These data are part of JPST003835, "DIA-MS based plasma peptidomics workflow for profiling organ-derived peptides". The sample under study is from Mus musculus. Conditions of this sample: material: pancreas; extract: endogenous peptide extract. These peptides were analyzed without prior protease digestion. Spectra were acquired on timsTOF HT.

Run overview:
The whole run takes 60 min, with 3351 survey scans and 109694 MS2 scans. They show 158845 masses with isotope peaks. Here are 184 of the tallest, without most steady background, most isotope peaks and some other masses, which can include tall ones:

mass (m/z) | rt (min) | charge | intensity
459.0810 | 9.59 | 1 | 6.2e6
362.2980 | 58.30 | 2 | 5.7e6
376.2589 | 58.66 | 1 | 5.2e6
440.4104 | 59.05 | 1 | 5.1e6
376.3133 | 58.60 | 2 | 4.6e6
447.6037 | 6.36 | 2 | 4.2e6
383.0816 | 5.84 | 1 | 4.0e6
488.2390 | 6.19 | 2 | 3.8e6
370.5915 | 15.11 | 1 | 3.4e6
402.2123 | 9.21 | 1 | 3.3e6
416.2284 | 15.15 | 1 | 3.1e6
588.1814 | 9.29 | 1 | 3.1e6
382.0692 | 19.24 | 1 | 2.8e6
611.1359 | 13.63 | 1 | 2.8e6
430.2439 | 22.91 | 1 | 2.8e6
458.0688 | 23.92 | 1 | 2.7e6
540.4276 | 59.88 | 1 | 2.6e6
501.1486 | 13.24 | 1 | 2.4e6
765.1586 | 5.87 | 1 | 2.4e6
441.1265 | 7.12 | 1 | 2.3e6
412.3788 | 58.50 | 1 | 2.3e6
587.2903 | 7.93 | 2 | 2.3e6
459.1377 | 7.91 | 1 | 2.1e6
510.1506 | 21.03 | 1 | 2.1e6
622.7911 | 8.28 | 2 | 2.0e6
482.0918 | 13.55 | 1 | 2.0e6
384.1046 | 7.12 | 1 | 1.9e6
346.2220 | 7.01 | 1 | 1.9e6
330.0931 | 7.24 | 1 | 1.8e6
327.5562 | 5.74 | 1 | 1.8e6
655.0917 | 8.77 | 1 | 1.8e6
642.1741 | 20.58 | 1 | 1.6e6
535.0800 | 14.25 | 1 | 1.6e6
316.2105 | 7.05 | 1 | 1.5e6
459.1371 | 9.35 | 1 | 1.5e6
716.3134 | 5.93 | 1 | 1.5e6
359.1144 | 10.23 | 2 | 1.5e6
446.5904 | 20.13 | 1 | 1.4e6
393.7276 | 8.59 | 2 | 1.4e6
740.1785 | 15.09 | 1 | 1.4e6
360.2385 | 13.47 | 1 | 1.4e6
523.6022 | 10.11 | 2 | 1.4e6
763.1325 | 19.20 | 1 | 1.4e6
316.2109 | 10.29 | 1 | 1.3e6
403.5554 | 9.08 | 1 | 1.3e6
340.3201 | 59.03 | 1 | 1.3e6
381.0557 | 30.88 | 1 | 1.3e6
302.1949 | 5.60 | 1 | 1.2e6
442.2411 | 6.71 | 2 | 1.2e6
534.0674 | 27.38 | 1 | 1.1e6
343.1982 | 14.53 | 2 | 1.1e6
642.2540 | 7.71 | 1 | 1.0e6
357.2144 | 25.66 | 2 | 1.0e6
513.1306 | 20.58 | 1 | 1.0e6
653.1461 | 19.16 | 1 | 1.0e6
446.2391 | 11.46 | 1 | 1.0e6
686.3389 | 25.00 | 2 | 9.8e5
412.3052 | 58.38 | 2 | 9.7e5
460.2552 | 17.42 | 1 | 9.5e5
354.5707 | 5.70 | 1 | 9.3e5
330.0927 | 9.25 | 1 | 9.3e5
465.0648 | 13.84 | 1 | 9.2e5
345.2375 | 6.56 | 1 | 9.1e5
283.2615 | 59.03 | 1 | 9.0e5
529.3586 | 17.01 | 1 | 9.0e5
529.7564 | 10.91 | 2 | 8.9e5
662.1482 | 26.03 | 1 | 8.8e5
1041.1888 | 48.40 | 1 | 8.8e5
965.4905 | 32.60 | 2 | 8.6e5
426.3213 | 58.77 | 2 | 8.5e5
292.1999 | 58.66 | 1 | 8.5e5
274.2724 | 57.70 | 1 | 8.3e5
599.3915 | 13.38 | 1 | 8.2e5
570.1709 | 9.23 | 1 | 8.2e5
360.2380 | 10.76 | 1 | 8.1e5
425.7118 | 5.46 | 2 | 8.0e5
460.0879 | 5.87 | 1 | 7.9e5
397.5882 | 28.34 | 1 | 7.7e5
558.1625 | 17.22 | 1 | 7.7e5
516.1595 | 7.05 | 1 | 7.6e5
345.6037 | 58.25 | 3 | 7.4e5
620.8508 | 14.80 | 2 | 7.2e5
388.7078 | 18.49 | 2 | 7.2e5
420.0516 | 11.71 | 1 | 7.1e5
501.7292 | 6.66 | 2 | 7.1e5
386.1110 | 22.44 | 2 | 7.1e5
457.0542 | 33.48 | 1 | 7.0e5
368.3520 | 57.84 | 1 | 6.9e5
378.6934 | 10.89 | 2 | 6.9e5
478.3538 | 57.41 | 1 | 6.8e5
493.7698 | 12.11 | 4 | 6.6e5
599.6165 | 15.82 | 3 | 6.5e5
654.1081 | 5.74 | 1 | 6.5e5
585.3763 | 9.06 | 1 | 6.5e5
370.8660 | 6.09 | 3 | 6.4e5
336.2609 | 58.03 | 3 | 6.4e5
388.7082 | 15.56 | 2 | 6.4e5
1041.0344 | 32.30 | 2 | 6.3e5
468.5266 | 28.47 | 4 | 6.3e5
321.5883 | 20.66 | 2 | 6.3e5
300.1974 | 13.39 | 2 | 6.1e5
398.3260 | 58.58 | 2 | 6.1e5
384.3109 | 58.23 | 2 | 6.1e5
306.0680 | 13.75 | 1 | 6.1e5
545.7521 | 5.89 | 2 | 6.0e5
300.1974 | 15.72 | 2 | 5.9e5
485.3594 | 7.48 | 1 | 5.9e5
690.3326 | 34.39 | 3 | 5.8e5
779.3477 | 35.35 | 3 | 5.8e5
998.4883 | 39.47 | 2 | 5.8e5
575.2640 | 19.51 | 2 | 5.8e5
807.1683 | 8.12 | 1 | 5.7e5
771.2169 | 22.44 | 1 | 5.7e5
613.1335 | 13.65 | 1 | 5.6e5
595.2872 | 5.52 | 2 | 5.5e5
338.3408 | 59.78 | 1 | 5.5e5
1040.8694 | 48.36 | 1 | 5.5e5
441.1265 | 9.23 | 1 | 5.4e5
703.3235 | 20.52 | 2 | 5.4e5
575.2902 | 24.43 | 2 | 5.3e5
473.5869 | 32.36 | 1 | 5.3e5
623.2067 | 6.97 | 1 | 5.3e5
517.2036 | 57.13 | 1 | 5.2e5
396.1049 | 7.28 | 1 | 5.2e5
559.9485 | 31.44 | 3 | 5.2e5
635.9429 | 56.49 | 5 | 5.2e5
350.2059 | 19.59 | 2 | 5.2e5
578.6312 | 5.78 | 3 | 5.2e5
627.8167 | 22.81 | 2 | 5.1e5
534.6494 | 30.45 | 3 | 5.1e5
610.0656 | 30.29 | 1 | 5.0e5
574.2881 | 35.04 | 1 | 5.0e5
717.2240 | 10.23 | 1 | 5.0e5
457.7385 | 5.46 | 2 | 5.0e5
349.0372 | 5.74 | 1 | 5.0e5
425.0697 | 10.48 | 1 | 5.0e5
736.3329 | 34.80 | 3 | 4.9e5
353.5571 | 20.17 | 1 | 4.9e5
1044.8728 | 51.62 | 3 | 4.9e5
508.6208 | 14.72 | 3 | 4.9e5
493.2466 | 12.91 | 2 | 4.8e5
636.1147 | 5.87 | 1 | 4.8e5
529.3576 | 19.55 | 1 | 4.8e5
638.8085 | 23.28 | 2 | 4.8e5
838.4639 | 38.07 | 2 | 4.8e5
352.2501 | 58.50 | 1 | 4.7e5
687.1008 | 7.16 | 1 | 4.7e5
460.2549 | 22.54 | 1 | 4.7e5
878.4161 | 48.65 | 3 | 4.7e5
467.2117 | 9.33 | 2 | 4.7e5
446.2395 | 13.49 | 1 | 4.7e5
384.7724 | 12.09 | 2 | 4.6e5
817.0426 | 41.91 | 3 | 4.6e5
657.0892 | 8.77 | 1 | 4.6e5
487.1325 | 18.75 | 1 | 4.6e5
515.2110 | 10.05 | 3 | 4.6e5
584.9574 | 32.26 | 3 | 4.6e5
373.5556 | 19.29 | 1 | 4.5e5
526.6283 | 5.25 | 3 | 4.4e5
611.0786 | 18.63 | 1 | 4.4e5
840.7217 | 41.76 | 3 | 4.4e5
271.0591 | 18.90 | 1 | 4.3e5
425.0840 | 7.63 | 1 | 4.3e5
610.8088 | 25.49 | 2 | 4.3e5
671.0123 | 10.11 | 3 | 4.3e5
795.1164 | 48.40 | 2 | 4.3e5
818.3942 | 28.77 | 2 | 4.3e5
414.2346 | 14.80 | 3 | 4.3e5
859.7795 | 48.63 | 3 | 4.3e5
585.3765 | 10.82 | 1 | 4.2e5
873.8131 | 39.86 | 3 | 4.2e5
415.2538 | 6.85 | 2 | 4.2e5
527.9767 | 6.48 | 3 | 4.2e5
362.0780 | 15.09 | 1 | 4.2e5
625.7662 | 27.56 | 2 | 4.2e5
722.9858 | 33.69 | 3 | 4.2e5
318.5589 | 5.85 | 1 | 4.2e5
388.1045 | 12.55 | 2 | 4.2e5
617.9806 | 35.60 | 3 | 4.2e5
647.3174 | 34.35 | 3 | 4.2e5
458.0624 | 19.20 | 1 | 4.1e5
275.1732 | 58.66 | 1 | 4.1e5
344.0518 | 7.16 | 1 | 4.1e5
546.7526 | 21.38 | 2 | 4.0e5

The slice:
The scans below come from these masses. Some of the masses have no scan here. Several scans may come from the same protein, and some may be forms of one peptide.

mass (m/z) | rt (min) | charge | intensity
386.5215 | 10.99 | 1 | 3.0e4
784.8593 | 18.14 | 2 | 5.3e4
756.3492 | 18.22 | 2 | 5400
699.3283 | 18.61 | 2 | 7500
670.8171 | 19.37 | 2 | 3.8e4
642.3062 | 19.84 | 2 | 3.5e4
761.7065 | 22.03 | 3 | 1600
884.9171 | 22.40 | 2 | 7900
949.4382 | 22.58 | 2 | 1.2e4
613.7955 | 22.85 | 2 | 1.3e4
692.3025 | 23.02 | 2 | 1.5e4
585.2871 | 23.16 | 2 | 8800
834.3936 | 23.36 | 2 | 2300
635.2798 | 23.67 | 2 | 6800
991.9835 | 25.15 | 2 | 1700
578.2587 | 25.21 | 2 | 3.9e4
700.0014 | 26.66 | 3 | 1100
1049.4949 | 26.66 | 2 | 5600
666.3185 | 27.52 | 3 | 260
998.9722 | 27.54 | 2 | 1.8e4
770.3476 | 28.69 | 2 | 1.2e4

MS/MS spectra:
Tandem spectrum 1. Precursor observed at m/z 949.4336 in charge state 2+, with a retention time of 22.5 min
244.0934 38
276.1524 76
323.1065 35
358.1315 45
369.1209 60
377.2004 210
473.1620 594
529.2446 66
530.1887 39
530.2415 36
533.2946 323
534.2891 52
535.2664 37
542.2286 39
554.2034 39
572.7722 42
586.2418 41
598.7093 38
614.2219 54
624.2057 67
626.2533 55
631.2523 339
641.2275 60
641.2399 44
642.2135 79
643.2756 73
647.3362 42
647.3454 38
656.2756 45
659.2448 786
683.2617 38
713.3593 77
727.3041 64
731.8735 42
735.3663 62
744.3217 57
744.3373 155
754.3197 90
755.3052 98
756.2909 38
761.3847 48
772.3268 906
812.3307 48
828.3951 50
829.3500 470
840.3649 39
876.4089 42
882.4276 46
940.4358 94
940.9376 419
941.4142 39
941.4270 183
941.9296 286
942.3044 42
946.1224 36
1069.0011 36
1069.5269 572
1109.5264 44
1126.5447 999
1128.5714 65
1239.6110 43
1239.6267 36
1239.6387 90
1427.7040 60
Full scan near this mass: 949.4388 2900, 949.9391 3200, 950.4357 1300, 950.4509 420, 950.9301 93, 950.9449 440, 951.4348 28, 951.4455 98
First choice: DQNDWIGPPNNNGVTKE
Est. probability: 0.99
Source protein: Pancreatic alpha-amylase 2a5 (Amy2a5, P00688)
Assigned peaks: [(244.0934, "b2"), (276.1524, "y2"), (358.1315, "b3"), (377.2004, "y3"), (473.1620, "b4"), (529.2446, "NDWI internal"), (533.2946, "y5"), (535.2664, "y10^2+"), (641.2275, "b5-H2O"), (642.2135, "b5-NH3"), (647.3362, "y6"), (659.2448, "b5"), (713.3593, "y13^2+"), (754.3197, "b6-H2O"), (755.3052, "b6-NH3"), (761.3847, "y7"), (772.3268, "b6"), (812.3307, "b7-NH3"), (829.3500, "b7"), (940.4358, "p-H2O^2+"), (940.9376, "p-NH3^2+"), (1069.5269, "y10"), (1109.5264, "y11-NH3"), (1126.5447, "y11"), (1239.6387, "y12")]

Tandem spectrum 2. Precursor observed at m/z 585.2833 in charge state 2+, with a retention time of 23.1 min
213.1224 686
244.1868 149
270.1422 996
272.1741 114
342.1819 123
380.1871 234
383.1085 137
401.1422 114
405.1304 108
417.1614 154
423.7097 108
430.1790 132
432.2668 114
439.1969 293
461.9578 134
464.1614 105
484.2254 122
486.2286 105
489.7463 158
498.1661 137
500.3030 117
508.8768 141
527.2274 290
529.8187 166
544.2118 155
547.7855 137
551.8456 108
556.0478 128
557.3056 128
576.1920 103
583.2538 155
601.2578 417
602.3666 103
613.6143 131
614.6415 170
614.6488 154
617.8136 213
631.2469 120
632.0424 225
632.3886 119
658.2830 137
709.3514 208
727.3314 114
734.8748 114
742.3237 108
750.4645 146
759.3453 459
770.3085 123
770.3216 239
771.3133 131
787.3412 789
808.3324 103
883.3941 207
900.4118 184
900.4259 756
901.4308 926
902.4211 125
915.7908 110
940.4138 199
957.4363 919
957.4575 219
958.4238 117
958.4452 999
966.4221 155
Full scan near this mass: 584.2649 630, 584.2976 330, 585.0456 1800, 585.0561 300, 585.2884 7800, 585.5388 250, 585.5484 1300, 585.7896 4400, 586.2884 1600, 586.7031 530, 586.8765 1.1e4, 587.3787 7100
First choice: KDQNDWIGPP
Est. probability: 0.99
Source protein: Pancreatic alpha-amylase 2a5 (Amy2a5, P00688)
Assigned peaks: [(213.1224, "y2"), (270.1422, "y3"), (486.2286, "b4"), (544.2118, "QNDW internal"), (583.2538, "b5-H2O"), (601.2578, "b5"), (770.3085, "b6-NH3"), (787.3412, "b6"), (883.3941, "b7-NH3"), (900.4259, "b7"), (940.4138, "b8-NH3"), (957.4363, "b8"), (958.4452, "b8 13C")]

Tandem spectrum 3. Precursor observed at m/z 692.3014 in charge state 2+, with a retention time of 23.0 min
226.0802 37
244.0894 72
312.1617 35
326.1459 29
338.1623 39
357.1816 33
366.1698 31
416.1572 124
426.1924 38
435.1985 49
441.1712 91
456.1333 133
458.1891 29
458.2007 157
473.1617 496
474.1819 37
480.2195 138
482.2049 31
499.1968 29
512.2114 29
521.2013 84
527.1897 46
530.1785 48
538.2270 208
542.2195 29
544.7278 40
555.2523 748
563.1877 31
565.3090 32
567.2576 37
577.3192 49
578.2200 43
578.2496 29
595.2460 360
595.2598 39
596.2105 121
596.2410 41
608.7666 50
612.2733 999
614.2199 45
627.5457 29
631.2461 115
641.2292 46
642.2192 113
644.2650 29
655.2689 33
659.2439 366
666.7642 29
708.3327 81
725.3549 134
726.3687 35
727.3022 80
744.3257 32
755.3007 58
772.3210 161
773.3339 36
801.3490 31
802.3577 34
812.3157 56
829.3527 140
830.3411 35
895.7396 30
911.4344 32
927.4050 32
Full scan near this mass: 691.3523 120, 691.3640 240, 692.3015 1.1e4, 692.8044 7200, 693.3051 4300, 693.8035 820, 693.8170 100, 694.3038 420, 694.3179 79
Against scan 1, the neutral mass is about 514.26 Da lighter. Recurring here: that scan's b2, b4, b5, b6 and b7. Shifted by that mass: scan 1's y10 to 555.2523 (y5 here), y11 to 612.2733 (y6 here).
First choice: DQNDWIGPPNNN
Est. probability: 0.99
Source protein: Pancreatic alpha-amylase 2a5 (Amy2a5, P00688)
Assigned peaks: [(226.0802, "b2-H2O"), (244.0894, "b2"), (326.1459, "PNN internal"), (416.1572, "NDW internal"), (441.1712, "y4-NH3"), (456.1333, "b4-NH3"), (458.2007, "y4"), (473.1617, "b4"), (538.2270, "y5-NH3"), (555.2523, "y5"), (595.2460, "y6-NH3"), (612.2733, "y6"), (631.2461, "a5"), (641.2292, "b5-H2O"), (642.2192, "b5-NH3"), (659.2439, "b5"), (708.3327, "y7-NH3"), (725.3549, "y7"), (744.3257, "a6"), (755.3007, "b6-NH3"), (772.3210, "b6"), (801.3490, "a7"), (812.3157, "b7-NH3"), (829.3527, "b7"), (911.4344, "y8")]

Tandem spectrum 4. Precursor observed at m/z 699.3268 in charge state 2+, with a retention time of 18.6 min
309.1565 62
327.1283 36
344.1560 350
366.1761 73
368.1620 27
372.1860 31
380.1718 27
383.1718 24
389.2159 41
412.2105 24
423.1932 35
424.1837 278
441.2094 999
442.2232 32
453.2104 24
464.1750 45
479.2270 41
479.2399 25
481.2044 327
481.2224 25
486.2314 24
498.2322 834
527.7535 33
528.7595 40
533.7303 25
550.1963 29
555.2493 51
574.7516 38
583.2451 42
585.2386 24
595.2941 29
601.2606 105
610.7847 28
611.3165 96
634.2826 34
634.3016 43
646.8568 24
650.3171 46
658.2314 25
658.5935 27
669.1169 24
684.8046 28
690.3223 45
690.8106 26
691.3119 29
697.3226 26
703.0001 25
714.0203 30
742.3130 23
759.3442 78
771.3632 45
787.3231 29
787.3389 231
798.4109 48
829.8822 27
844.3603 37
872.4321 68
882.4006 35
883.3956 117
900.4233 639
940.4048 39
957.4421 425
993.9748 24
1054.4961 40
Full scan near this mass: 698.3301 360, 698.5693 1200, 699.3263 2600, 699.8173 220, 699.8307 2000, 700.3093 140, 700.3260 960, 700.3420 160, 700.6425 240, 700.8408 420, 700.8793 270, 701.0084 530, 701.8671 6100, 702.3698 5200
Compared with scan 2, this peptide measures about 228.09 Da heavier. Recurring here: that scan's b4, b5, b6, b7 and b8. Moved by the same mass: that scan's y2 to 441.2094 (y4 here), y3 to 498.2322 (y5 here).
First choice: KDQNDWIGPPNN
Est. probability: 0.99
Source protein: Pancreatic alpha-amylase 2a5 (Amy2a5, P00688)
Assigned peaks: [(309.1565, "PPN internal"), (327.1283, "y3-NH3"), (344.1560, "y3"), (366.1761, "GPPN internal"), (372.1860, "b3"), (424.1837, "y4-NH3"), (441.2094, "y4"), (479.2270, "b8^2+"), (481.2044, "y5-NH3"), (486.2314, "b4"), (498.2322, "y5"), (527.7535, "b9^2+"), (583.2451, "b5-H2O"), (601.2606, "b5"), (611.3165, "y6"), (690.3223, "p-H2O^2+"), (690.8106, "p-NH3^2+"), (691.3119, "p-NH3^2+ 13C"), (759.3442, "a6"), (787.3389, "b6"), (872.4321, "a7"), (883.3956, "b7-NH3"), (900.4233, "b7"), (957.4421, "b8"), (1054.4961, "b9")]

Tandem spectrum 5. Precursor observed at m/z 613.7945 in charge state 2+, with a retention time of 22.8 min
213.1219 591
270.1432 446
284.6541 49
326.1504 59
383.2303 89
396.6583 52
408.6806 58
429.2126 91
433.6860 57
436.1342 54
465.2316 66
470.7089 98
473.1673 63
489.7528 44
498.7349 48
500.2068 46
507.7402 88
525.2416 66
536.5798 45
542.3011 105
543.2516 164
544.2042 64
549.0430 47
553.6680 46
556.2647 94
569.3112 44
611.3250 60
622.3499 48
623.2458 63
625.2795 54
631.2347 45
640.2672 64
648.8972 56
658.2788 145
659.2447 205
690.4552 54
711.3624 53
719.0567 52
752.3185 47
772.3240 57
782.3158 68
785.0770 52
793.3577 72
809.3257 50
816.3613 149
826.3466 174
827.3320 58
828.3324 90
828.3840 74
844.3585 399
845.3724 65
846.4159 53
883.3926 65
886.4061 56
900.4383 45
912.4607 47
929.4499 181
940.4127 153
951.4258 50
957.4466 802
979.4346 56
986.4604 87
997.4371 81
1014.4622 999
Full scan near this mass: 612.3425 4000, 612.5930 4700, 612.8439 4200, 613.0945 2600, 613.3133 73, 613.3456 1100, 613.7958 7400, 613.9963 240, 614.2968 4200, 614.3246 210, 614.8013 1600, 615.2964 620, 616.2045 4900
Relative to scan 2, this peptide measures about 57.02 Da heavier. Shared peaks include that scan's y2 and y3. Shifted by that mass: that scan's b4 to 543.2516 (b5 here), b5 to 658.2788 (b6 here), b6 to 844.3585 (b7 here), b7 to 957.4466 (b8 here), b8 to 1014.4622 (b9 here).
First choice: GKDQNDWIGPP
Est. probability: 0.99
Source protein: Pancreatic alpha-amylase 2a5 (Amy2a5, P00688)
Assigned peaks: [(213.1219, "y2"), (270.1432, "y3"), (383.2303, "y4"), (429.2126, "b4"), (470.7089, "b8-NH3^2+"), (473.1673, "DQND internal"), (498.7349, "b9-H2O^2+"), (507.7402, "b9^2+"), (525.2416, "b5-H2O"), (543.2516, "b5"), (556.2647, "b10^2+"), (569.3112, "y5"), (640.2672, "b6-H2O"), (658.2788, "b6"), (816.3613, "a7"), (826.3466, "b7-H2O"), (827.3320, "b7-NH3"), (844.3585, "b7"), (929.4499, "a8"), (940.4127, "b8-NH3"), (957.4466, "b8"), (997.4371, "b9-NH3"), (1014.4622, "b9")]

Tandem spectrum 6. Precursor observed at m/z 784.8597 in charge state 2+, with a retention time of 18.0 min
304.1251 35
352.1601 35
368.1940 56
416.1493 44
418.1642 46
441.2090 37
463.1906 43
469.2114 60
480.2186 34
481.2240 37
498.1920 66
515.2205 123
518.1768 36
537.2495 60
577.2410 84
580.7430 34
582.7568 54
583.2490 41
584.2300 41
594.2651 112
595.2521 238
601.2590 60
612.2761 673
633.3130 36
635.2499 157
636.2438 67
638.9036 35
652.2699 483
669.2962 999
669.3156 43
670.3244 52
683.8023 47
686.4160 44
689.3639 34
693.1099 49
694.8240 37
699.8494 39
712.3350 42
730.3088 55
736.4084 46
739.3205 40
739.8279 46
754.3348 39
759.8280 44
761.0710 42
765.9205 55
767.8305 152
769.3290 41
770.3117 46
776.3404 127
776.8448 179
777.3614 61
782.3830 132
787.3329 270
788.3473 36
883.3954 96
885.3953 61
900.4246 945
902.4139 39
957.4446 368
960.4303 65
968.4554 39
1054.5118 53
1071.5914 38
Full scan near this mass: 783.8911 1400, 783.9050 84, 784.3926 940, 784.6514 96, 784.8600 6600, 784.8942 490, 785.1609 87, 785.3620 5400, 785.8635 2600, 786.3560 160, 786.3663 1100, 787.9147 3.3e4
Against scan 4, the neutral mass is about 171.07 Da heavier. The peaks in common include scan 4's b5, b6, b7, b8 and b9. Shifted by that mass: scan 4's y3 to 515.2205 (y5 here), y4 to 612.2761 (y6 here), y5 to 669.2962 (y7 here), y6 to 782.3830 (y8 here).
First choice: KDQNDWIGPPNNNG
Est. probability: 0.99
Source protein: Pancreatic alpha-amylase 2a5 (Amy2a5, P00688)
Assigned peaks: [(304.1251, "y3"), (418.1642, "y4"), (469.2114, "b4-NH3"), (498.1920, "y5-NH3"), (515.2205, "y5"), (583.2490, "b5-H2O"), (584.2300, "b5-NH3"), (595.2521, "y6-NH3"), (601.2590, "b5"), (612.2761, "y6"), (652.2699, "y7-NH3"), (669.2962, "y7"), (769.3290, "b6-H2O"), (770.3117, "b6-NH3"), (776.3404, "p-NH3^2+"), (776.8448, "p-NH3^2+ 13C"), (782.3830, "y8"), (787.3329, "b6"), (883.3954, "b7-NH3"), (900.4246, "b7"), (957.4446, "b8"), (968.4554, "y9"), (1054.5118, "b9")]

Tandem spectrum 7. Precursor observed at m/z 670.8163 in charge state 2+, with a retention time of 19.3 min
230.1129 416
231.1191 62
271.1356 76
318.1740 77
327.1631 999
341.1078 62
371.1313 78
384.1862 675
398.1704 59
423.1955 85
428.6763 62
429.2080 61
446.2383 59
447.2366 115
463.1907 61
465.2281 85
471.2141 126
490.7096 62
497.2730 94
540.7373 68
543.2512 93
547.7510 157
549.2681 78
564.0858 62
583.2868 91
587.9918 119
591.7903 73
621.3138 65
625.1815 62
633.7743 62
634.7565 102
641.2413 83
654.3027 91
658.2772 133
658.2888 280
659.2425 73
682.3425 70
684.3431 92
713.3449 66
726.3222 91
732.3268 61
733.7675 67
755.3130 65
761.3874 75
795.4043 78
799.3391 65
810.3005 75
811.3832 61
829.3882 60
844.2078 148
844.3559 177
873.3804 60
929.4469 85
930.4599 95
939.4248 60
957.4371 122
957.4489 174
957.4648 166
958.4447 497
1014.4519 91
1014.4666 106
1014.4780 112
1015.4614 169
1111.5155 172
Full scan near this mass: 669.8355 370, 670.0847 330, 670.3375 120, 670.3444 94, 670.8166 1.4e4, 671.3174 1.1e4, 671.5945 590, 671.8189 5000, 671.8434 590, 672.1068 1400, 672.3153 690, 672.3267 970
Against scan 5, this peptide measures about 114.04 Da heavier. Shared peaks include scan 5's b4, b5, b6, b7, b8 and b9. Shifted by that mass: scan 5's y2 to 327.1631 (y3 here), y3 to 384.1862 (y4 here), y4 to 497.2730 (y5 here).
First choice: GKDQNDWIGPPN
Est. probability: 0.99
Source protein: Pancreatic alpha-amylase 2a5 (Amy2a5, P00688)
Assigned peaks: [(230.1129, "y2"), (231.1191, "y2 13C"), (327.1631, "y3"), (384.1862, "y4"), (429.2080, "b4"), (497.2730, "y5"), (543.2512, "b5"), (547.7510, "b10-NH3^2+"), (658.2772, "b6"), (844.3559, "b7"), (929.4469, "a8"), (939.4248, "b8-H2O"), (957.4371, "b8"), (1014.4666, "b9"), (1111.5155, "b10")]

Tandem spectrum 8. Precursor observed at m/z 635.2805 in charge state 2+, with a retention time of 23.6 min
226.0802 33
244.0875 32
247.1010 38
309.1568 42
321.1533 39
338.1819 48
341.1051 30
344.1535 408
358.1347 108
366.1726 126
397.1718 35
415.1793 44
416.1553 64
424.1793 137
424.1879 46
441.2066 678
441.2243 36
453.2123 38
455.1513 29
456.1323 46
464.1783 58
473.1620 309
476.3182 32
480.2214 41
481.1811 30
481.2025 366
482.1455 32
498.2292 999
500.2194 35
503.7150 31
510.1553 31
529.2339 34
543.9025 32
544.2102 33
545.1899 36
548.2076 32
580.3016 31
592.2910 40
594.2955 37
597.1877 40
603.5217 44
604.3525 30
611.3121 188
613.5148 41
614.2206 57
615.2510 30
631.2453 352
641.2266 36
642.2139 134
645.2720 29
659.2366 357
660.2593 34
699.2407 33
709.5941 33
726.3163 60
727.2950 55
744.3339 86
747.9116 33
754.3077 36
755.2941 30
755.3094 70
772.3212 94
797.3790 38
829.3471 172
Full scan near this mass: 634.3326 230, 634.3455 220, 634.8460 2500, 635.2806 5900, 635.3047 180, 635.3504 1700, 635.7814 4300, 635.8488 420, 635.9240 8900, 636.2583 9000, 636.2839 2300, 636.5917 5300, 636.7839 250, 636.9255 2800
Relative to scan 3, the neutral mass is about 114.04 Da lighter. The peaks in common include that scan's b2, b4, b5, b6 and b7. Moved by the same mass: scan 3's y4 to 344.1535 (y3 here), y5 to 441.2066 (y4 here), y6 to 498.2292 (y5 here), y7 to 611.3121 (y6 here), y8 to 797.3790 (y7 here).
First choice: DQNDWIGPPNN
Est. probability: 0.99
Source protein: Pancreatic alpha-amylase 2a5 (Amy2a5, P00688)
Assigned peaks: [(226.0802, "b2-H2O"), (244.0875, "b2"), (247.1010, "y2"), (341.1051, "b3-NH3"), (344.1535, "y3"), (358.1347, "b3"), (366.1726, "GPPN internal"), (416.1553, "NDW internal"), (424.1793, "y4-NH3"), (441.2066, "y4"), (455.1513, "b4-H2O"), (456.1323, "b4-NH3"), (473.1620, "b4"), (481.2025, "y5-NH3"), (498.2292, "y5"), (529.2339, "NDWI internal"), (544.2102, "QNDW internal"), (594.2955, "y6-NH3"), (611.3121, "y6"), (631.2453, "a5"), (641.2266, "b5-H2O"), (642.2139, "b5-NH3"), (659.2366, "b5"), (754.3077, "b6-H2O"), (755.2941, "b6-NH3"), (772.3212, "b6"), (797.3790, "y7"), (829.3471, "b7")]

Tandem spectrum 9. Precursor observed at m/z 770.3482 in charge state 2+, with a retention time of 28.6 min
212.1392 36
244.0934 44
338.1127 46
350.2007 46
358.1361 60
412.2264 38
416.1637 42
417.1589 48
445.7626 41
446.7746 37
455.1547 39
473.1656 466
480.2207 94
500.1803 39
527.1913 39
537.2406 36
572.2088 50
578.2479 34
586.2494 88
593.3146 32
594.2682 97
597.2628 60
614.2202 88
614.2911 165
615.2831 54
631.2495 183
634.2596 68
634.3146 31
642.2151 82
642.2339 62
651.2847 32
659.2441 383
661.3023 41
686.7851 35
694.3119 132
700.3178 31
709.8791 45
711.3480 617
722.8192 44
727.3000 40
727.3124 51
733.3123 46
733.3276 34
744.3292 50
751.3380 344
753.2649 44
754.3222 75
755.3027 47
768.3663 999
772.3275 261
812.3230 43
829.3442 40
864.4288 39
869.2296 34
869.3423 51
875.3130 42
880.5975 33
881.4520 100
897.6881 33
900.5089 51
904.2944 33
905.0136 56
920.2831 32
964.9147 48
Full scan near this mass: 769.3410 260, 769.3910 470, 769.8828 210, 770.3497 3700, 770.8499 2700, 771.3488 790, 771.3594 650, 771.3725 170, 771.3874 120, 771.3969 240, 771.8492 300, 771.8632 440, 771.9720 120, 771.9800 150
Against scan 3, the neutral mass is about 156.09 Da heavier. Recurring here: that scan's b2, b4, b5, b6 and b7. Shifted by that mass: scan 3's y4 to 614.2911 (y6 here), y5 to 711.3480 (y7 here), y6 to 768.3663 (y8 here), y7 to 881.4520 (y9 here).
First choice: DQNDWIGPPNNNGV
Est. probability: 0.99
Source protein: Pancreatic alpha-amylase 2a5 (Amy2a5, P00688)
Assigned peaks: [(244.0934, "b2"), (358.1361, "b3"), (455.1547, "b4-H2O"), (473.1656, "b4"), (537.2406, "PPNNN internal"), (594.2682, "PPNNNG internal"), (597.2628, "y6-NH3"), (614.2911, "y6"), (631.2495, "a5"), (642.2151, "b5-NH3"), (659.2441, "b5"), (694.3119, "y7-NH3"), (711.3480, "y7"), (744.3292, "a6"), (751.3380, "y8-NH3"), (754.3222, "b6-H2O"), (755.3027, "b6-NH3"), (768.3663, "y8"), (772.3275, "b6"), (812.3230, "b7-NH3"), (829.3442, "b7"), (864.4288, "y9-NH3"), (881.4520, "y9")]

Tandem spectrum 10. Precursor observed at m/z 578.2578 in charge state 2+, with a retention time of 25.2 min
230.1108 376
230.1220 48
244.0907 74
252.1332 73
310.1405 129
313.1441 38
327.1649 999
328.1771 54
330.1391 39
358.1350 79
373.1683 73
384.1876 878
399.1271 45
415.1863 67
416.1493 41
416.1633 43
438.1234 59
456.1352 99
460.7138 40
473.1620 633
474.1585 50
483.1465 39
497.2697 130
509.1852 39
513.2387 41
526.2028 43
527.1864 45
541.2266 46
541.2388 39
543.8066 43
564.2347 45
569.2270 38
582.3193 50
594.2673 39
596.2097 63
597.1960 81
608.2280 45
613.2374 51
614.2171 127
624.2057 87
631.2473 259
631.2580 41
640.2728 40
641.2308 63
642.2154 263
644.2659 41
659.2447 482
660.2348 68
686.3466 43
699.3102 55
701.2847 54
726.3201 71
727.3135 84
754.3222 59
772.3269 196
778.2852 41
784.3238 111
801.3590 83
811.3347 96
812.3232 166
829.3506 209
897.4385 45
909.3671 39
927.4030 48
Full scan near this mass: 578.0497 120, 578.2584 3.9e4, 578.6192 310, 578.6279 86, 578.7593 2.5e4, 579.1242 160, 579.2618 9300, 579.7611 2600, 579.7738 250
Against scan 8, the neutral mass is about 114.05 Da lighter. Shared peaks include that scan's b2, b3, b4, b5, b6 and b7. Moved by the same mass: scan 8's y3 to 230.1108 (y2 here), y4 to 327.1649 (y3 here), y5 to 384.1876 (y4 here), y6 to 497.2697 (y5 here).
First choice: DQNDWIGPPN
Est. probability: 0.99
Source protein: Pancreatic alpha-amylase 2a5 (Amy2a5, P00688)
Assigned peaks: [(230.1108, "y2"), (244.0907, "b2"), (252.1332, "GPP internal"), (310.1405, "y3-NH3"), (327.1649, "y3"), (330.1391, "a3"), (358.1350, "b3"), (384.1876, "y4"), (456.1352, "b4-NH3"), (473.1620, "b4"), (497.2697, "y5"), (631.2473, "a5"), (641.2308, "b5-H2O"), (642.2154, "b5-NH3"), (659.2447, "b5"), (754.3222, "b6-H2O"), (772.3269, "b6"), (811.3347, "b7-H2O"), (812.3232, "b7-NH3"), (829.3506, "b7"), (909.3671, "b8-NH3")]

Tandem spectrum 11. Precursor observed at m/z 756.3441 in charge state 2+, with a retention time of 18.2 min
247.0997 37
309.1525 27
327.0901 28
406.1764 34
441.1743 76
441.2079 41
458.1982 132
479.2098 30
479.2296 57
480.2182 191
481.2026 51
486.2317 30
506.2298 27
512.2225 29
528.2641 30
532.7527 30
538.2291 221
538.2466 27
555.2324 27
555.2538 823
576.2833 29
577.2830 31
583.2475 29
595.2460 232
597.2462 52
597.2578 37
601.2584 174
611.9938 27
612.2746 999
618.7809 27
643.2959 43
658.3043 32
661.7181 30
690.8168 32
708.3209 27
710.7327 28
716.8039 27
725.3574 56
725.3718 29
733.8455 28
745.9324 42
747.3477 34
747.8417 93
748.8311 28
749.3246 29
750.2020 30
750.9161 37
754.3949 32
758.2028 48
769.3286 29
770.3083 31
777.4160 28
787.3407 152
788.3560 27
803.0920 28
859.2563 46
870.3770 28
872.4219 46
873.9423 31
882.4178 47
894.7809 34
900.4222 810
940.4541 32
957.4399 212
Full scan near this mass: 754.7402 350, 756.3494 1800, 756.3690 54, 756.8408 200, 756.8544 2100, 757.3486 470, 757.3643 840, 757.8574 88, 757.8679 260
Relative to scan 6, the neutral mass is about 57.03 Da lighter. Shared peaks include scan 6's b5, b6, b7 and b8. Moved by the same mass: that scan's y3 to 247.0997 (y2 here), y5 to 458.1982 (y4 here), y6 to 555.2538 (y5 here), y7 to 612.2746 (y6 here), y8 to 725.3574 (y7 here).
First choice: KDQNDWIGPPNNN
Est. probability: 0.99
Source protein: Pancreatic alpha-amylase 2a5 (Amy2a5, P00688)
Assigned peaks: [(247.0997, "y2"), (441.1743, "y4-NH3"), (458.1982, "y4"), (479.2296, "b8^2+"), (486.2317, "b4"), (538.2291, "y5-NH3"), (555.2538, "y5"), (576.2833, "b10^2+"), (583.2475, "b5-H2O"), (595.2460, "y6-NH3"), (601.2584, "b5"), (612.2746, "y6"), (708.3209, "y7-NH3"), (725.3574, "y7"), (747.3477, "p-H2O^2+"), (747.8417, "p-NH3^2+"), (769.3286, "b6-H2O"), (770.3083, "b6-NH3"), (787.3407, "b6"), (872.4219, "a7"), (882.4178, "b7-H2O"), (900.4222, "b7"), (957.4399, "b8")]

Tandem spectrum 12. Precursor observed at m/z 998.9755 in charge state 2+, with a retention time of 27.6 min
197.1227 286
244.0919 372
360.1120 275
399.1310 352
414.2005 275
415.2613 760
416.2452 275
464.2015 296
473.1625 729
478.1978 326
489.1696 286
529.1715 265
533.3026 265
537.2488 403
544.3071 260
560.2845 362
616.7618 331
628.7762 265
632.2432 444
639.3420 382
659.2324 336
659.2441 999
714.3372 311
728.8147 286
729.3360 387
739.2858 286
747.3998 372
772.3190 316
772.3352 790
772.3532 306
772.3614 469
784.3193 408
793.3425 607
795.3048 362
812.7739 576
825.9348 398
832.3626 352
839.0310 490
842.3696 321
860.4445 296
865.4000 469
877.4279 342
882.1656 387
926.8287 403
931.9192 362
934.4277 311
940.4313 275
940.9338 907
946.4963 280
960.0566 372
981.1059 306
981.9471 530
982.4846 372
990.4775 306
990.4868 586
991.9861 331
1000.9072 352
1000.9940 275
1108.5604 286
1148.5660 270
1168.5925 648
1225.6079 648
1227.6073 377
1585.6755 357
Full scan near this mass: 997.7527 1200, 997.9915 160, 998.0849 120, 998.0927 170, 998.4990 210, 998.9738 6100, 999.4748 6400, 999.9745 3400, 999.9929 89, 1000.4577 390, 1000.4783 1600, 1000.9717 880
Against scan 1, the neutral mass is about 99.08 Da heavier. The peaks in common include scan 1's b2, b4, b5 and b6. Moved by the same mass: that scan's y10 to 1168.5925 (y11 here), y11 to 1225.6079 (y12 here).
First choice: DQNDWIGPPNNNGVTKEV
Est. probability: 0.90
Source protein: Pancreatic alpha-amylase 2a5 (Amy2a5, P00688)
Assigned peaks: [(244.0919, "b2"), (473.1625, "b4"), (659.2441, "b5"), (772.3190, "b6"), (860.4445, "y8"), (877.4279, "y16^2+"), (931.9192, "b17-NH3^2+"), (940.4313, "b17^2+"), (1168.5925, "y11"), (1225.6079, "y12")]

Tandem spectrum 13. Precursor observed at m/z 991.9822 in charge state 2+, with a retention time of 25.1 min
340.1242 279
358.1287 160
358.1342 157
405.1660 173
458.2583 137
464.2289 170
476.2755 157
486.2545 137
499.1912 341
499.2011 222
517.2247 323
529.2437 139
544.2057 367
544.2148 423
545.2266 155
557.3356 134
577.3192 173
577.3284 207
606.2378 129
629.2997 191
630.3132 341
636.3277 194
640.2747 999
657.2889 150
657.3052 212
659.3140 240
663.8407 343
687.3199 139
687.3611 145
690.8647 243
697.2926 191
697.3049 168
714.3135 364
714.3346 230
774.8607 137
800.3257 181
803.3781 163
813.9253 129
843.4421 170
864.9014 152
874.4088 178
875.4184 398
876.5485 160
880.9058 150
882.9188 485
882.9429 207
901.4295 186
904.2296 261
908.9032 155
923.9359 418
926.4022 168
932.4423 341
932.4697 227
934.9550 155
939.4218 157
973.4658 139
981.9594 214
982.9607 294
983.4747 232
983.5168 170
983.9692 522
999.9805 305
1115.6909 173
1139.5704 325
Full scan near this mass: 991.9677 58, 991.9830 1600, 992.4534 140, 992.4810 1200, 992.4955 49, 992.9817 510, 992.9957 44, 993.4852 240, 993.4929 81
First choice: QNDWIGPPNNNGVTKEVT
Est. probability: 0.90
Source protein: Pancreatic alpha-amylase 2a5 (Amy2a5, P00688)
Assigned peaks: [(340.1242, "b3-H2O"), (358.1342, "b3"), (458.2583, "y4-H2O"), (476.2755, "y4"), (529.2437, "NDWI internal"), (544.2148, "b4"), (577.3192, "y5"), (629.2997, "a5"), (640.2747, "b5-NH3"), (657.3052, "b5"), (663.8407, "y13^2+"), (697.2926, "b6-NH3"), (714.3135, "b6"), (874.4088, "b16-NH3^2+"), (882.9188, "b16^2+"), (923.9359, "b17-NH3^2+"), (932.4423, "b17^2+"), (982.9607, "p-H2O^2+"), (983.4747, "p-NH3^2+"), (983.9692, "p-NH3^2+ 13C")]

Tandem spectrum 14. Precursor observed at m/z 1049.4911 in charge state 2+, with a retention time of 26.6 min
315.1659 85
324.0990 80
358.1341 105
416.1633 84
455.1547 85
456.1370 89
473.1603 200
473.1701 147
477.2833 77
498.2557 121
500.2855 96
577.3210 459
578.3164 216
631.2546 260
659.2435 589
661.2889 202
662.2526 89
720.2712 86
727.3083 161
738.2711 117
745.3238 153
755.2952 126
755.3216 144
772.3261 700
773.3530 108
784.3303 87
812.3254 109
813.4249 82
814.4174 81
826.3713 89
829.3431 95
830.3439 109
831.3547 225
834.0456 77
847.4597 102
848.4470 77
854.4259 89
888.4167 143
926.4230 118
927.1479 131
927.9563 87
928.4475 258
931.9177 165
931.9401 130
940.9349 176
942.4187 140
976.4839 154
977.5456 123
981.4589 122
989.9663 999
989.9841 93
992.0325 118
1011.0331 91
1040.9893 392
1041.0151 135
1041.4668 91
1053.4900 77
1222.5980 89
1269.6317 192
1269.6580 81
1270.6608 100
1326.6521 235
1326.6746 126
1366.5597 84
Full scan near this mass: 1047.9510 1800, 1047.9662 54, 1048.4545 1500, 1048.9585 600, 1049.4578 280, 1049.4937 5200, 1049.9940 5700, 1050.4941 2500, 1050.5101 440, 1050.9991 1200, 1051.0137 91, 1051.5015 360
Relative to scan 12, the neutral mass is about 101.03 Da heavier. Shared peaks include that scan's b4, b5 and b6. Moved by the same mass, divided by the ion's charge: scan 12's y11 to 1269.6317 (y12 here), y16^2+ to 927.9563 (y17^2+ here).
First choice: DQNDWIGPPNNNGVTKEVT
Est. probability: 0.99
Source protein: Pancreatic alpha-amylase 2a5 (Amy2a5, P00688)
Assigned peaks: [(358.1341, "b3"), (455.1547, "b4-H2O"), (456.1370, "b4-NH3"), (473.1603, "b4"), (577.3210, "y5"), (659.2435, "b5"), (755.2952, "b6-NH3"), (772.3261, "b6"), (812.3254, "b7-NH3"), (813.4249, "y15^2+"), (829.3431, "b7"), (847.4597, "y8"), (927.9563, "y17^2+"), (931.9177, "b17-NH3^2+"), (981.4589, "b18-NH3^2+"), (989.9663, "b18^2+"), (1040.9893, "p-NH3^2+"), (1269.6317, "y12"), (1326.6746, "y13")]

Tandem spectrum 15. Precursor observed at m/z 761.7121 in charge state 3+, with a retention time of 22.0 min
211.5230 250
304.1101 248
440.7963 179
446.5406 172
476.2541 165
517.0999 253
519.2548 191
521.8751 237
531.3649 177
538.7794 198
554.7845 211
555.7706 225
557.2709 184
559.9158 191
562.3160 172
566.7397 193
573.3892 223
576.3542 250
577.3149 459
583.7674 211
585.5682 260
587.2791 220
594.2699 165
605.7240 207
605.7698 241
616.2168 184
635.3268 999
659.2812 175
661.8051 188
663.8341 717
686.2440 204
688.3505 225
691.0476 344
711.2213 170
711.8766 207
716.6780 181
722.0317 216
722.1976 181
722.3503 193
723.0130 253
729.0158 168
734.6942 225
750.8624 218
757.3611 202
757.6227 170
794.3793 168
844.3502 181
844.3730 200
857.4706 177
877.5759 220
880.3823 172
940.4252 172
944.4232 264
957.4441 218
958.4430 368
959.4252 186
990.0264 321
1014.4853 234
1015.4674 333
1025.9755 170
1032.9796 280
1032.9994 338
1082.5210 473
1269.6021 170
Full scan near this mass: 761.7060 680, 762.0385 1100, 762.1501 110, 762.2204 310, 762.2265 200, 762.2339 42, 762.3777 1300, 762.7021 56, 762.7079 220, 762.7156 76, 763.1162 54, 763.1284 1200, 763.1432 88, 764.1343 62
Relative to scan 13, this peptide measures about 300.16 Da heavier. Recurring here: scan 13's y5 and y13^2+. Shifted by that mass, divided by the ion's charge: that scan's b16^2+ to 1032.9994 (b19^2+ here), b17^2+ to 1082.5210 (b20^2+ here).
First choice: GKDQNDWIGPPNNNGVTKEVT
Est. probability: 0.90
Source protein: Pancreatic alpha-amylase 2a5 (Amy2a5, P00688)
Assigned peaks: [(577.3149, "y5"), (635.3268, "y12^2+"), (661.8051, "b12^2+"), (663.8341, "y13^2+"), (711.8766, "y14-NH3^2+"), (844.3502, "b7"), (940.4252, "b8-NH3"), (957.4441, "b8"), (1032.9994, "b19^2+"), (1082.5210, "b20^2+")]

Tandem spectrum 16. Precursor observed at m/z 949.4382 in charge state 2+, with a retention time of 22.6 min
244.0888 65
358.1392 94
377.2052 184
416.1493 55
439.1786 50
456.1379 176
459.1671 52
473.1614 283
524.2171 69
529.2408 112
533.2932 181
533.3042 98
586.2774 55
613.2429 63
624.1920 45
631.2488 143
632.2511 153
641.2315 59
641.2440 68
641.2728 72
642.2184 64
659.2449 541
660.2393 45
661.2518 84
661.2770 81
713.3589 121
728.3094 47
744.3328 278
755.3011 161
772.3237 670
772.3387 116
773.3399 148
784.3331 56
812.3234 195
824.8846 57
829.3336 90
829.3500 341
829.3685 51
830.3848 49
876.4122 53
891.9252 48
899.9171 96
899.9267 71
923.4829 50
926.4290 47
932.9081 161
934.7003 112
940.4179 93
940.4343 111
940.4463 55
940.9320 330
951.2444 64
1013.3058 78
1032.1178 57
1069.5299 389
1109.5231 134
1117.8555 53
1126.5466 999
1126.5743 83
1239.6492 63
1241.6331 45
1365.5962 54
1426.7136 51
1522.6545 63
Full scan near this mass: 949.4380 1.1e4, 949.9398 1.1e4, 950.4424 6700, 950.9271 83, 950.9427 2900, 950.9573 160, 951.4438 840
Same precursor as scan 1 and at about the same time. Recurring here: scan 1's b6, b7, y3, y5, y10, y11, y12 and y13^2+.
First choice: DQNDWIGPPNNNGVTKE
Est. probability: 0.99
Source protein: Pancreatic alpha-amylase 2a5 (Amy2a5, P00688)
Assigned peaks: [(244.0888, "b2"), (358.1392, "b3"), (377.2052, "y3"), (456.1379, "b4-NH3"), (473.1614, "b4"), (529.2408, "NDWI internal"), (533.2932, "y5"), (631.2488, "a5"), (641.2315, "b5-H2O"), (642.2184, "b5-NH3"), (659.2449, "b5"), (713.3589, "y13^2+"), (744.3328, "a6"), (755.3011, "b6-NH3"), (772.3237, "b6"), (812.3234, "b7-NH3"), (829.3500, "b7"), (891.9252, "y16^2+"), (940.4343, "p-H2O^2+"), (940.9320, "p-NH3^2+"), (1069.5299, "y10"), (1109.5231, "y11-NH3"), (1126.5466, "y11"), (1239.6492, "y12"), (1365.5962, "b12")]

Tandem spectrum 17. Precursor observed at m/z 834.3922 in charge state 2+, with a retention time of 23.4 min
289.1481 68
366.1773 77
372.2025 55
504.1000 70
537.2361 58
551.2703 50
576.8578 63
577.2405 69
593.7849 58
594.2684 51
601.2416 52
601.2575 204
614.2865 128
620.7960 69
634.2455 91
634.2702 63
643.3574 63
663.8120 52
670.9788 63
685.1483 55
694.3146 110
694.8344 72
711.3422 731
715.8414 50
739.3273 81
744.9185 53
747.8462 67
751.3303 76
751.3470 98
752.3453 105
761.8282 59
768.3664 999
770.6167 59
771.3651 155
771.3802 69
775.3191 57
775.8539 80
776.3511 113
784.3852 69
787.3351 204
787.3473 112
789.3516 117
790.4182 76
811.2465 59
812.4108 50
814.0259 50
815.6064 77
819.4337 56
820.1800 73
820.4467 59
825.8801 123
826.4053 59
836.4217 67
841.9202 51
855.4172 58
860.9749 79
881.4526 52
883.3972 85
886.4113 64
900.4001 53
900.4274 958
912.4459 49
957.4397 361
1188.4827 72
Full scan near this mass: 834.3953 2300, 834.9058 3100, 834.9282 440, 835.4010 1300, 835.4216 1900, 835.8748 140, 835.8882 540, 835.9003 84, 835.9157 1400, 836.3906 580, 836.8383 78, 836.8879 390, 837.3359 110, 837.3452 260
Compared with scan 6, the neutral mass is about 99.07 Da heavier. Shared peaks include scan 6's b5, b6, b7 and b8. Shifted by that mass: that scan's y5 to 614.2865 (y6 here), y6 to 711.3422 (y7 here), y7 to 768.3664 (y8 here), y8 to 881.4526 (y9 here).
First choice: KDQNDWIGPPNNNGV
Est. probability: 0.99
Source protein: Pancreatic alpha-amylase 2a5 (Amy2a5, P00688)
Assigned peaks: [(289.1481, "y3"), (366.1773, "GPPN internal"), (601.2575, "b5"), (614.2865, "y6"), (694.3146, "y7-NH3"), (711.3422, "y7"), (751.3303, "y8-NH3"), (768.3664, "y8"), (775.8539, "b14^2+"), (776.3511, "b14^2+ 13C"), (787.3351, "b6"), (825.8801, "p-NH3^2+"), (881.4526, "y9"), (883.3972, "b7-NH3"), (900.4274, "b7"), (957.4397, "b8")]

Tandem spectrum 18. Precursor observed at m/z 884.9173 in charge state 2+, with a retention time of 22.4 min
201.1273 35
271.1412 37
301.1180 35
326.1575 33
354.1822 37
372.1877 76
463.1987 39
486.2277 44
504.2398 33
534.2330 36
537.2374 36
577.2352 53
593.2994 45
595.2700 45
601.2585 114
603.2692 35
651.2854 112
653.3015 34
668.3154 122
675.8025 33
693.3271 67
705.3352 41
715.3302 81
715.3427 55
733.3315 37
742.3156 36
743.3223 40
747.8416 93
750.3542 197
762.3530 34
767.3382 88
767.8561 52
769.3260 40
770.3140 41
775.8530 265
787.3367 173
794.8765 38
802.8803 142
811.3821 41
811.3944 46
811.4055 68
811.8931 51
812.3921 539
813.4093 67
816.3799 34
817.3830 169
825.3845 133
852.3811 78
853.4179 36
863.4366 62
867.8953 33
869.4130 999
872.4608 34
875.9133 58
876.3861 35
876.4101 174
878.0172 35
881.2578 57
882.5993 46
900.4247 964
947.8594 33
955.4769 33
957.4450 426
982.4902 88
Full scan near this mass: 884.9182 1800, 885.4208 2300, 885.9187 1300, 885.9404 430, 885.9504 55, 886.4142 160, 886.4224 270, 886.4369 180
Relative to scan 17, the neutral mass is about 101.05 Da heavier. Shared peaks include scan 17's b5, b6, b7, b8 and b14^2+. Moved by the same mass: that scan's y6 to 715.3427 (y7 here), y7 to 812.3921 (y8 here), y8 to 869.4130 (y9 here), y9 to 982.4902 (y10 here).
First choice: KDQNDWIGPPNNNGVT
Est. probability: 0.99
Source protein: Pancreatic alpha-amylase 2a5 (Amy2a5, P00688)
Assigned peaks: [(201.1273, "y2-H2O"), (271.1412, "NGV internal"), (354.1822, "b3-H2O"), (372.1877, "b3"), (486.2277, "b4"), (504.2398, "y5"), (601.2585, "b5"), (715.3427, "y7"), (767.3382, "b14-NH3^2+"), (769.3260, "b6-H2O"), (770.3140, "b6-NH3"), (775.8530, "b14^2+"), (787.3367, "b6"), (812.3921, "y8"), (816.3799, "b15-H2O^2+"), (825.3845, "b15^2+"), (852.3811, "y9-NH3"), (869.4130, "y9"), (875.9133, "p-H2O^2+"), (876.4101, "p-NH3^2+"), (900.4247, "b7"), (957.4450, "b8"), (982.4902, "y10")]

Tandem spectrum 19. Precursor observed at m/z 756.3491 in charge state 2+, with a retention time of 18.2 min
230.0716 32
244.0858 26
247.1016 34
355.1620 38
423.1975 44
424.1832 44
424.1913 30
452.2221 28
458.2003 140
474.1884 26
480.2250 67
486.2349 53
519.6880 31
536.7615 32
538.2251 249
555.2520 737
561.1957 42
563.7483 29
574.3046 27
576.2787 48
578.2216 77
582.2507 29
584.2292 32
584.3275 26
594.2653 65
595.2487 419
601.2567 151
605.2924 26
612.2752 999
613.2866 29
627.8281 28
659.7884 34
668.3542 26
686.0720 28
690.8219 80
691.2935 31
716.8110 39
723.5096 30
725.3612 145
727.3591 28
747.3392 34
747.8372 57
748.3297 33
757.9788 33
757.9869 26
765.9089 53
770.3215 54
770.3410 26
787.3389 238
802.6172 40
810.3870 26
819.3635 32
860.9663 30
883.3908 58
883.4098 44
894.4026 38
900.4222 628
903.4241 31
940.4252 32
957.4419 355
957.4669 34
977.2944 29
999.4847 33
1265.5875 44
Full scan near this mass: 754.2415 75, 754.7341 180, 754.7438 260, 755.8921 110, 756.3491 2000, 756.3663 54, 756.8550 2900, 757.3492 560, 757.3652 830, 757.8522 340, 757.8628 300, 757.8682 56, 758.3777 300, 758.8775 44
Same precursor as scan 11 and at about the same time. Recurring here: scan 11's b7, b8, b10^2+, y2, y4, y5, y6 and y7.
First choice: KDQNDWIGPPNNN
Est. probability: 0.99
Source protein: Pancreatic alpha-amylase 2a5 (Amy2a5, P00688)
Assigned peaks: [(247.1016, "y2"), (355.1620, "b3-NH3"), (423.1975, "PPNN internal"), (458.2003, "y4"), (486.2349, "b4"), (538.2251, "y5-NH3"), (555.2520, "y5"), (576.2787, "b10^2+"), (584.2292, "b5-NH3"), (595.2487, "y6-NH3"), (601.2567, "b5"), (612.2752, "y6"), (725.3612, "y7"), (747.3392, "p-H2O^2+"), (747.8372, "p-NH3^2+"), (770.3215, "b6-NH3"), (787.3389, "b6"), (883.3908, "b7-NH3"), (894.4026, "y8-NH3"), (900.4222, "b7"), (940.4252, "b8-NH3"), (957.4419, "b8"), (1265.5875, "b11")]

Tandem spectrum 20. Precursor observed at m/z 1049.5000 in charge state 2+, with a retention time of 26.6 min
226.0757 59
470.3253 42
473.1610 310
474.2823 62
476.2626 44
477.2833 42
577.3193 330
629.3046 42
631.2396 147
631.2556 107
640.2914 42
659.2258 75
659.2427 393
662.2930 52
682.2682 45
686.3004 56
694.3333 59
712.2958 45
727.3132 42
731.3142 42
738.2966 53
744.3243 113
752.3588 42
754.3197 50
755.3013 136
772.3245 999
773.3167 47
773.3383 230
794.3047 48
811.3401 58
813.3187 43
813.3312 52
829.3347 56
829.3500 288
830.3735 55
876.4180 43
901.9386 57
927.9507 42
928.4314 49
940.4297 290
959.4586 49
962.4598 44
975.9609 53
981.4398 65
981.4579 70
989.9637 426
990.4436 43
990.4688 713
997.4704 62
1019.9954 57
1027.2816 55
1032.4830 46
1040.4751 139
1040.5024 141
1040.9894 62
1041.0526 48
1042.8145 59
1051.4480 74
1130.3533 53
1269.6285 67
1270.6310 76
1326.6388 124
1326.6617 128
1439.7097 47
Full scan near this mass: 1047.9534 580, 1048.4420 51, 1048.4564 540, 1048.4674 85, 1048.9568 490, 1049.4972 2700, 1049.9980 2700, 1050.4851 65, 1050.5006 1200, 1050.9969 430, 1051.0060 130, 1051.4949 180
Same precursor as scan 14 and at about the same time. Shared peaks include scan 14's b4, b5, b6, b7, b18^2+, y5, y13 and y17^2+.
First choice: DQNDWIGPPNNNGVTKEVT
Est. probability: 0.99
Source protein: Pancreatic alpha-amylase 2a5 (Amy2a5, P00688)
Assigned peaks: [(473.1610, "b4"), (577.3193, "y5"), (659.2427, "b5"), (744.3243, "a6"), (754.3197, "b6-H2O"), (755.3013, "b6-NH3"), (772.3245, "b6"), (811.3401, "b7-H2O"), (829.3500, "b7"), (927.9507, "y17^2+"), (940.4297, "b17^2+"), (981.4579, "b18-NH3^2+"), (989.9637, "b18^2+"), (990.4688, "b18^2+ 13C"), (1040.9894, "p-NH3^2+"), (1326.6617, "y13")]

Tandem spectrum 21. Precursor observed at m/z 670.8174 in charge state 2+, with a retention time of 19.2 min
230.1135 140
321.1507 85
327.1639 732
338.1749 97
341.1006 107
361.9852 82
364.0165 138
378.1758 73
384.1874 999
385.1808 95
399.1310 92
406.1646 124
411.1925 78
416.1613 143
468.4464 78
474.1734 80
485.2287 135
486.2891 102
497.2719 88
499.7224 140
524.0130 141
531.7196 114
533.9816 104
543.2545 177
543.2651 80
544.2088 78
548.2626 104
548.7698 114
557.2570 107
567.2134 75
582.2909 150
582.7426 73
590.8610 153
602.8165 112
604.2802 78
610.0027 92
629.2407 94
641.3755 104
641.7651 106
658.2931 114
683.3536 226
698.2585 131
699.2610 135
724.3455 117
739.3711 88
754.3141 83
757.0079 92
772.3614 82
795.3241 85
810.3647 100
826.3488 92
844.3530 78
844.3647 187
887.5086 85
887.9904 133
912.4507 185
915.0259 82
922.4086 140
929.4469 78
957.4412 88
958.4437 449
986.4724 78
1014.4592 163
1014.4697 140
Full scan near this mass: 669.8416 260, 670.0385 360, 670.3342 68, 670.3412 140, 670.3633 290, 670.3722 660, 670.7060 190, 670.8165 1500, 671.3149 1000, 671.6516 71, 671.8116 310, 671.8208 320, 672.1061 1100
The same precursor as scan 7 and at about the same time. Recurring here: scan 7's b5, b7, b8, b9, y2, y3, y4 and y5.
First choice: GKDQNDWIGPPN
Est. probability: 0.99
Source protein: Pancreatic alpha-amylase 2a5 (Amy2a5, P00688)
Assigned peaks: [(230.1135, "y2"), (327.1639, "y3"), (384.1874, "y4"), (411.1925, "b4-H2O"), (497.2719, "y5"), (543.2545, "b5"), (683.3536, "y6"), (826.3488, "b7-H2O"), (844.3530, "b7"), (929.4469, "a8"), (957.4412, "b8"), (986.4724, "a9"), (1014.4592, "b9")]

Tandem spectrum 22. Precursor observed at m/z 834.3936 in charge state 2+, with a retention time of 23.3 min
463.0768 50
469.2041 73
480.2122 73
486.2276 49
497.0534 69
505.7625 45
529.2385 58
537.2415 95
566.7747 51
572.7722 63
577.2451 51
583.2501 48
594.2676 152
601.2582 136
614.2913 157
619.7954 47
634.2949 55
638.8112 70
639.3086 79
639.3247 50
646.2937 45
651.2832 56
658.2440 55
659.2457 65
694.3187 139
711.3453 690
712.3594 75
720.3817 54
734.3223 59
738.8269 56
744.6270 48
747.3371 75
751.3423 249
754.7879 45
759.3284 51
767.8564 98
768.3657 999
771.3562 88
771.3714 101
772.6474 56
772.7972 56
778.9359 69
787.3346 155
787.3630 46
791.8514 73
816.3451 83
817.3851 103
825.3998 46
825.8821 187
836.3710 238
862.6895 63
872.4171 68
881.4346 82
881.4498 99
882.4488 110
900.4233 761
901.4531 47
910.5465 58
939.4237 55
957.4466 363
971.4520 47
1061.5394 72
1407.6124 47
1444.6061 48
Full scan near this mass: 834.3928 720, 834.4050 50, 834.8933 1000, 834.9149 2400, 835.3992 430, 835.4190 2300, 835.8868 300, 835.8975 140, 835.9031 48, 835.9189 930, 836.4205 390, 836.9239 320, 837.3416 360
Same precursor as scan 17 and at about the same time. Shared peaks include scan 17's b5, b6, b7, b8, y6, y7, y8 and y9.
First choice: KDQNDWIGPPNNNGV
Est. probability: 0.99
Source protein: Pancreatic alpha-amylase 2a5 (Amy2a5, P00688)
Assigned peaks: [(469.2041, "b4-NH3"), (486.2276, "b4"), (529.2385, "NDWI internal"), (537.2415, "PPNNN internal"), (583.2501, "b5-H2O"), (594.2676, "PPNNNG internal"), (601.2582, "b5"), (614.2913, "y6"), (694.3187, "y7-NH3"), (711.3453, "y7"), (738.8269, "b13-NH3^2+"), (747.3371, "b13^2+"), (751.3423, "y8-NH3"), (768.3657, "y8"), (787.3346, "b6"), (825.8821, "p-NH3^2+"), (881.4498, "y9"), (882.4488, "y9 13C"), (900.4233, "b7"), (939.4237, "b8-H2O"), (957.4466, "b8")]

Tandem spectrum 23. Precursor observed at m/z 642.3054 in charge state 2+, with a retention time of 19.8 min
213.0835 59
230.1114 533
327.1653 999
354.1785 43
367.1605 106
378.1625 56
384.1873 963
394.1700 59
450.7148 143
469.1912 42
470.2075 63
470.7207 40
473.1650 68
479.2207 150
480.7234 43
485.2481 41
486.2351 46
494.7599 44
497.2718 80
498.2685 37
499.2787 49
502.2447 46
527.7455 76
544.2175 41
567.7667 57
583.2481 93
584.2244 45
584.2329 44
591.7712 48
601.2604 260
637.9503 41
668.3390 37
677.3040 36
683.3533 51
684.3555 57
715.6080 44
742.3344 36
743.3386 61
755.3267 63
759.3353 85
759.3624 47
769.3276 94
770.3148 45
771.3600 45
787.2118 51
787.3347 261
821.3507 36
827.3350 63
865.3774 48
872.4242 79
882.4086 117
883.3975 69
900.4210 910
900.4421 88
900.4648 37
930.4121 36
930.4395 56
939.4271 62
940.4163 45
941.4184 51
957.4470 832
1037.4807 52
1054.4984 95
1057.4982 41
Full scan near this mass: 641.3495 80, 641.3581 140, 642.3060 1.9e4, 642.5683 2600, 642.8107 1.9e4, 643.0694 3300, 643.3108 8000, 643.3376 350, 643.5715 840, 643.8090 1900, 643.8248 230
Compared with scan 7, this peptide measures about 57.02 Da lighter. The peaks in common include scan 7's y2, y3, y4 and y5. Moved by the same mass: scan 7's b5 to 486.2351 (b4 here), b6 to 601.2604 (b5 here), b7 to 787.3347 (b6 here), b8 to 900.4210 (b7 here), b9 to 957.4470 (b8 here).
First choice: KDQNDWIGPPN
Est. probability: 0.99
Source protein: Pancreatic alpha-amylase 2a5 (Amy2a5, P00688)
Assigned peaks: [(213.0835, "y2-NH3"), (230.1114, "y2"), (327.1653, "y3"), (354.1785, "b3-H2O"), (367.1605, "y4-NH3"), (384.1873, "y4"), (394.1700, "b6^2+"), (450.7148, "b7^2+"), (470.7207, "b8-NH3^2+"), (473.1650, "DQND internal"), (479.2207, "b8^2+"), (486.2351, "b4"), (497.2718, "y5"), (527.7455, "b9^2+"), (544.2175, "QNDW internal"), (567.7667, "b10-NH3^2+"), (583.2481, "b5-H2O"), (584.2329, "b5-NH3"), (601.2604, "b5"), (683.3533, "y6"), (769.3276, "b6-H2O"), (770.3148, "b6-NH3"), (787.3347, "b6"), (872.4242, "a7"), (882.4086, "b7-H2O"), (883.3975, "b7-NH3"), (900.4210, "b7"), (939.4271, "b8-H2O"), (940.4163, "b8-NH3"), (941.4184, "b8-NH3 13C"), (957.4470, "b8"), (1037.4807, "b9-NH3"), (1054.4984, "b9")]

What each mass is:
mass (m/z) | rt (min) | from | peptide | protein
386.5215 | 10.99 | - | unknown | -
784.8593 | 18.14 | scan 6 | KDQNDWIGPPNNNG | Amy2a5
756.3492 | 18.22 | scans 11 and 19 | KDQNDWIGPPNNN | Amy2a5
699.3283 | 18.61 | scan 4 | KDQNDWIGPPNN | Amy2a5
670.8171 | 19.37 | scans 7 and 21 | GKDQNDWIGPPN | Amy2a5
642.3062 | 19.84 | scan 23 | KDQNDWIGPPN | Amy2a5
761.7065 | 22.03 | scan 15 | GKDQNDWIGPPNNNGVTKEVT | Amy2a5
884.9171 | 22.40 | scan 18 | KDQNDWIGPPNNNGVT | Amy2a5
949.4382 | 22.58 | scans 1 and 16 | DQNDWIGPPNNNGVTKE | Amy2a5
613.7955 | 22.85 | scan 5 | GKDQNDWIGPP | Amy2a5
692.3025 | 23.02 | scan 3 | DQNDWIGPPNNN | Amy2a5
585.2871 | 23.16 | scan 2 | KDQNDWIGPP | Amy2a5
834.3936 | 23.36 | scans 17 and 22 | KDQNDWIGPPNNNGV | Amy2a5
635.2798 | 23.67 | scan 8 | DQNDWIGPPNN | Amy2a5
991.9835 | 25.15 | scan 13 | QNDWIGPPNNNGVTKEVT | Amy2a5
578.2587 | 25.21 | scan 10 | DQNDWIGPPN | Amy2a5
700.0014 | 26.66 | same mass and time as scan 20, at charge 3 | DQNDWIGPPNNNGVTKEVT | Amy2a5
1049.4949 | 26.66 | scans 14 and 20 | DQNDWIGPPNNNGVTKEVT | Amy2a5
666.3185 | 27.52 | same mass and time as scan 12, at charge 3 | DQNDWIGPPNNNGVTKEV | Amy2a5
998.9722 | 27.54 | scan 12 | DQNDWIGPPNNNGVTKEV | Amy2a5
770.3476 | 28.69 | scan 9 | DQNDWIGPPNNNGV | Amy2a5

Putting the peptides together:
- Scans 1, 2, 3, 4, 5, 6, 7, 8, 9, 10, 11, 12, 13, 14, 15, 16, 17, 18, 19, 20, 21, 22 and 23: 18 peptides of Pancreatic alpha-amylase 2a5 (Amy2a5, P00688). These scans cover residues 363-383 of its 508 residues.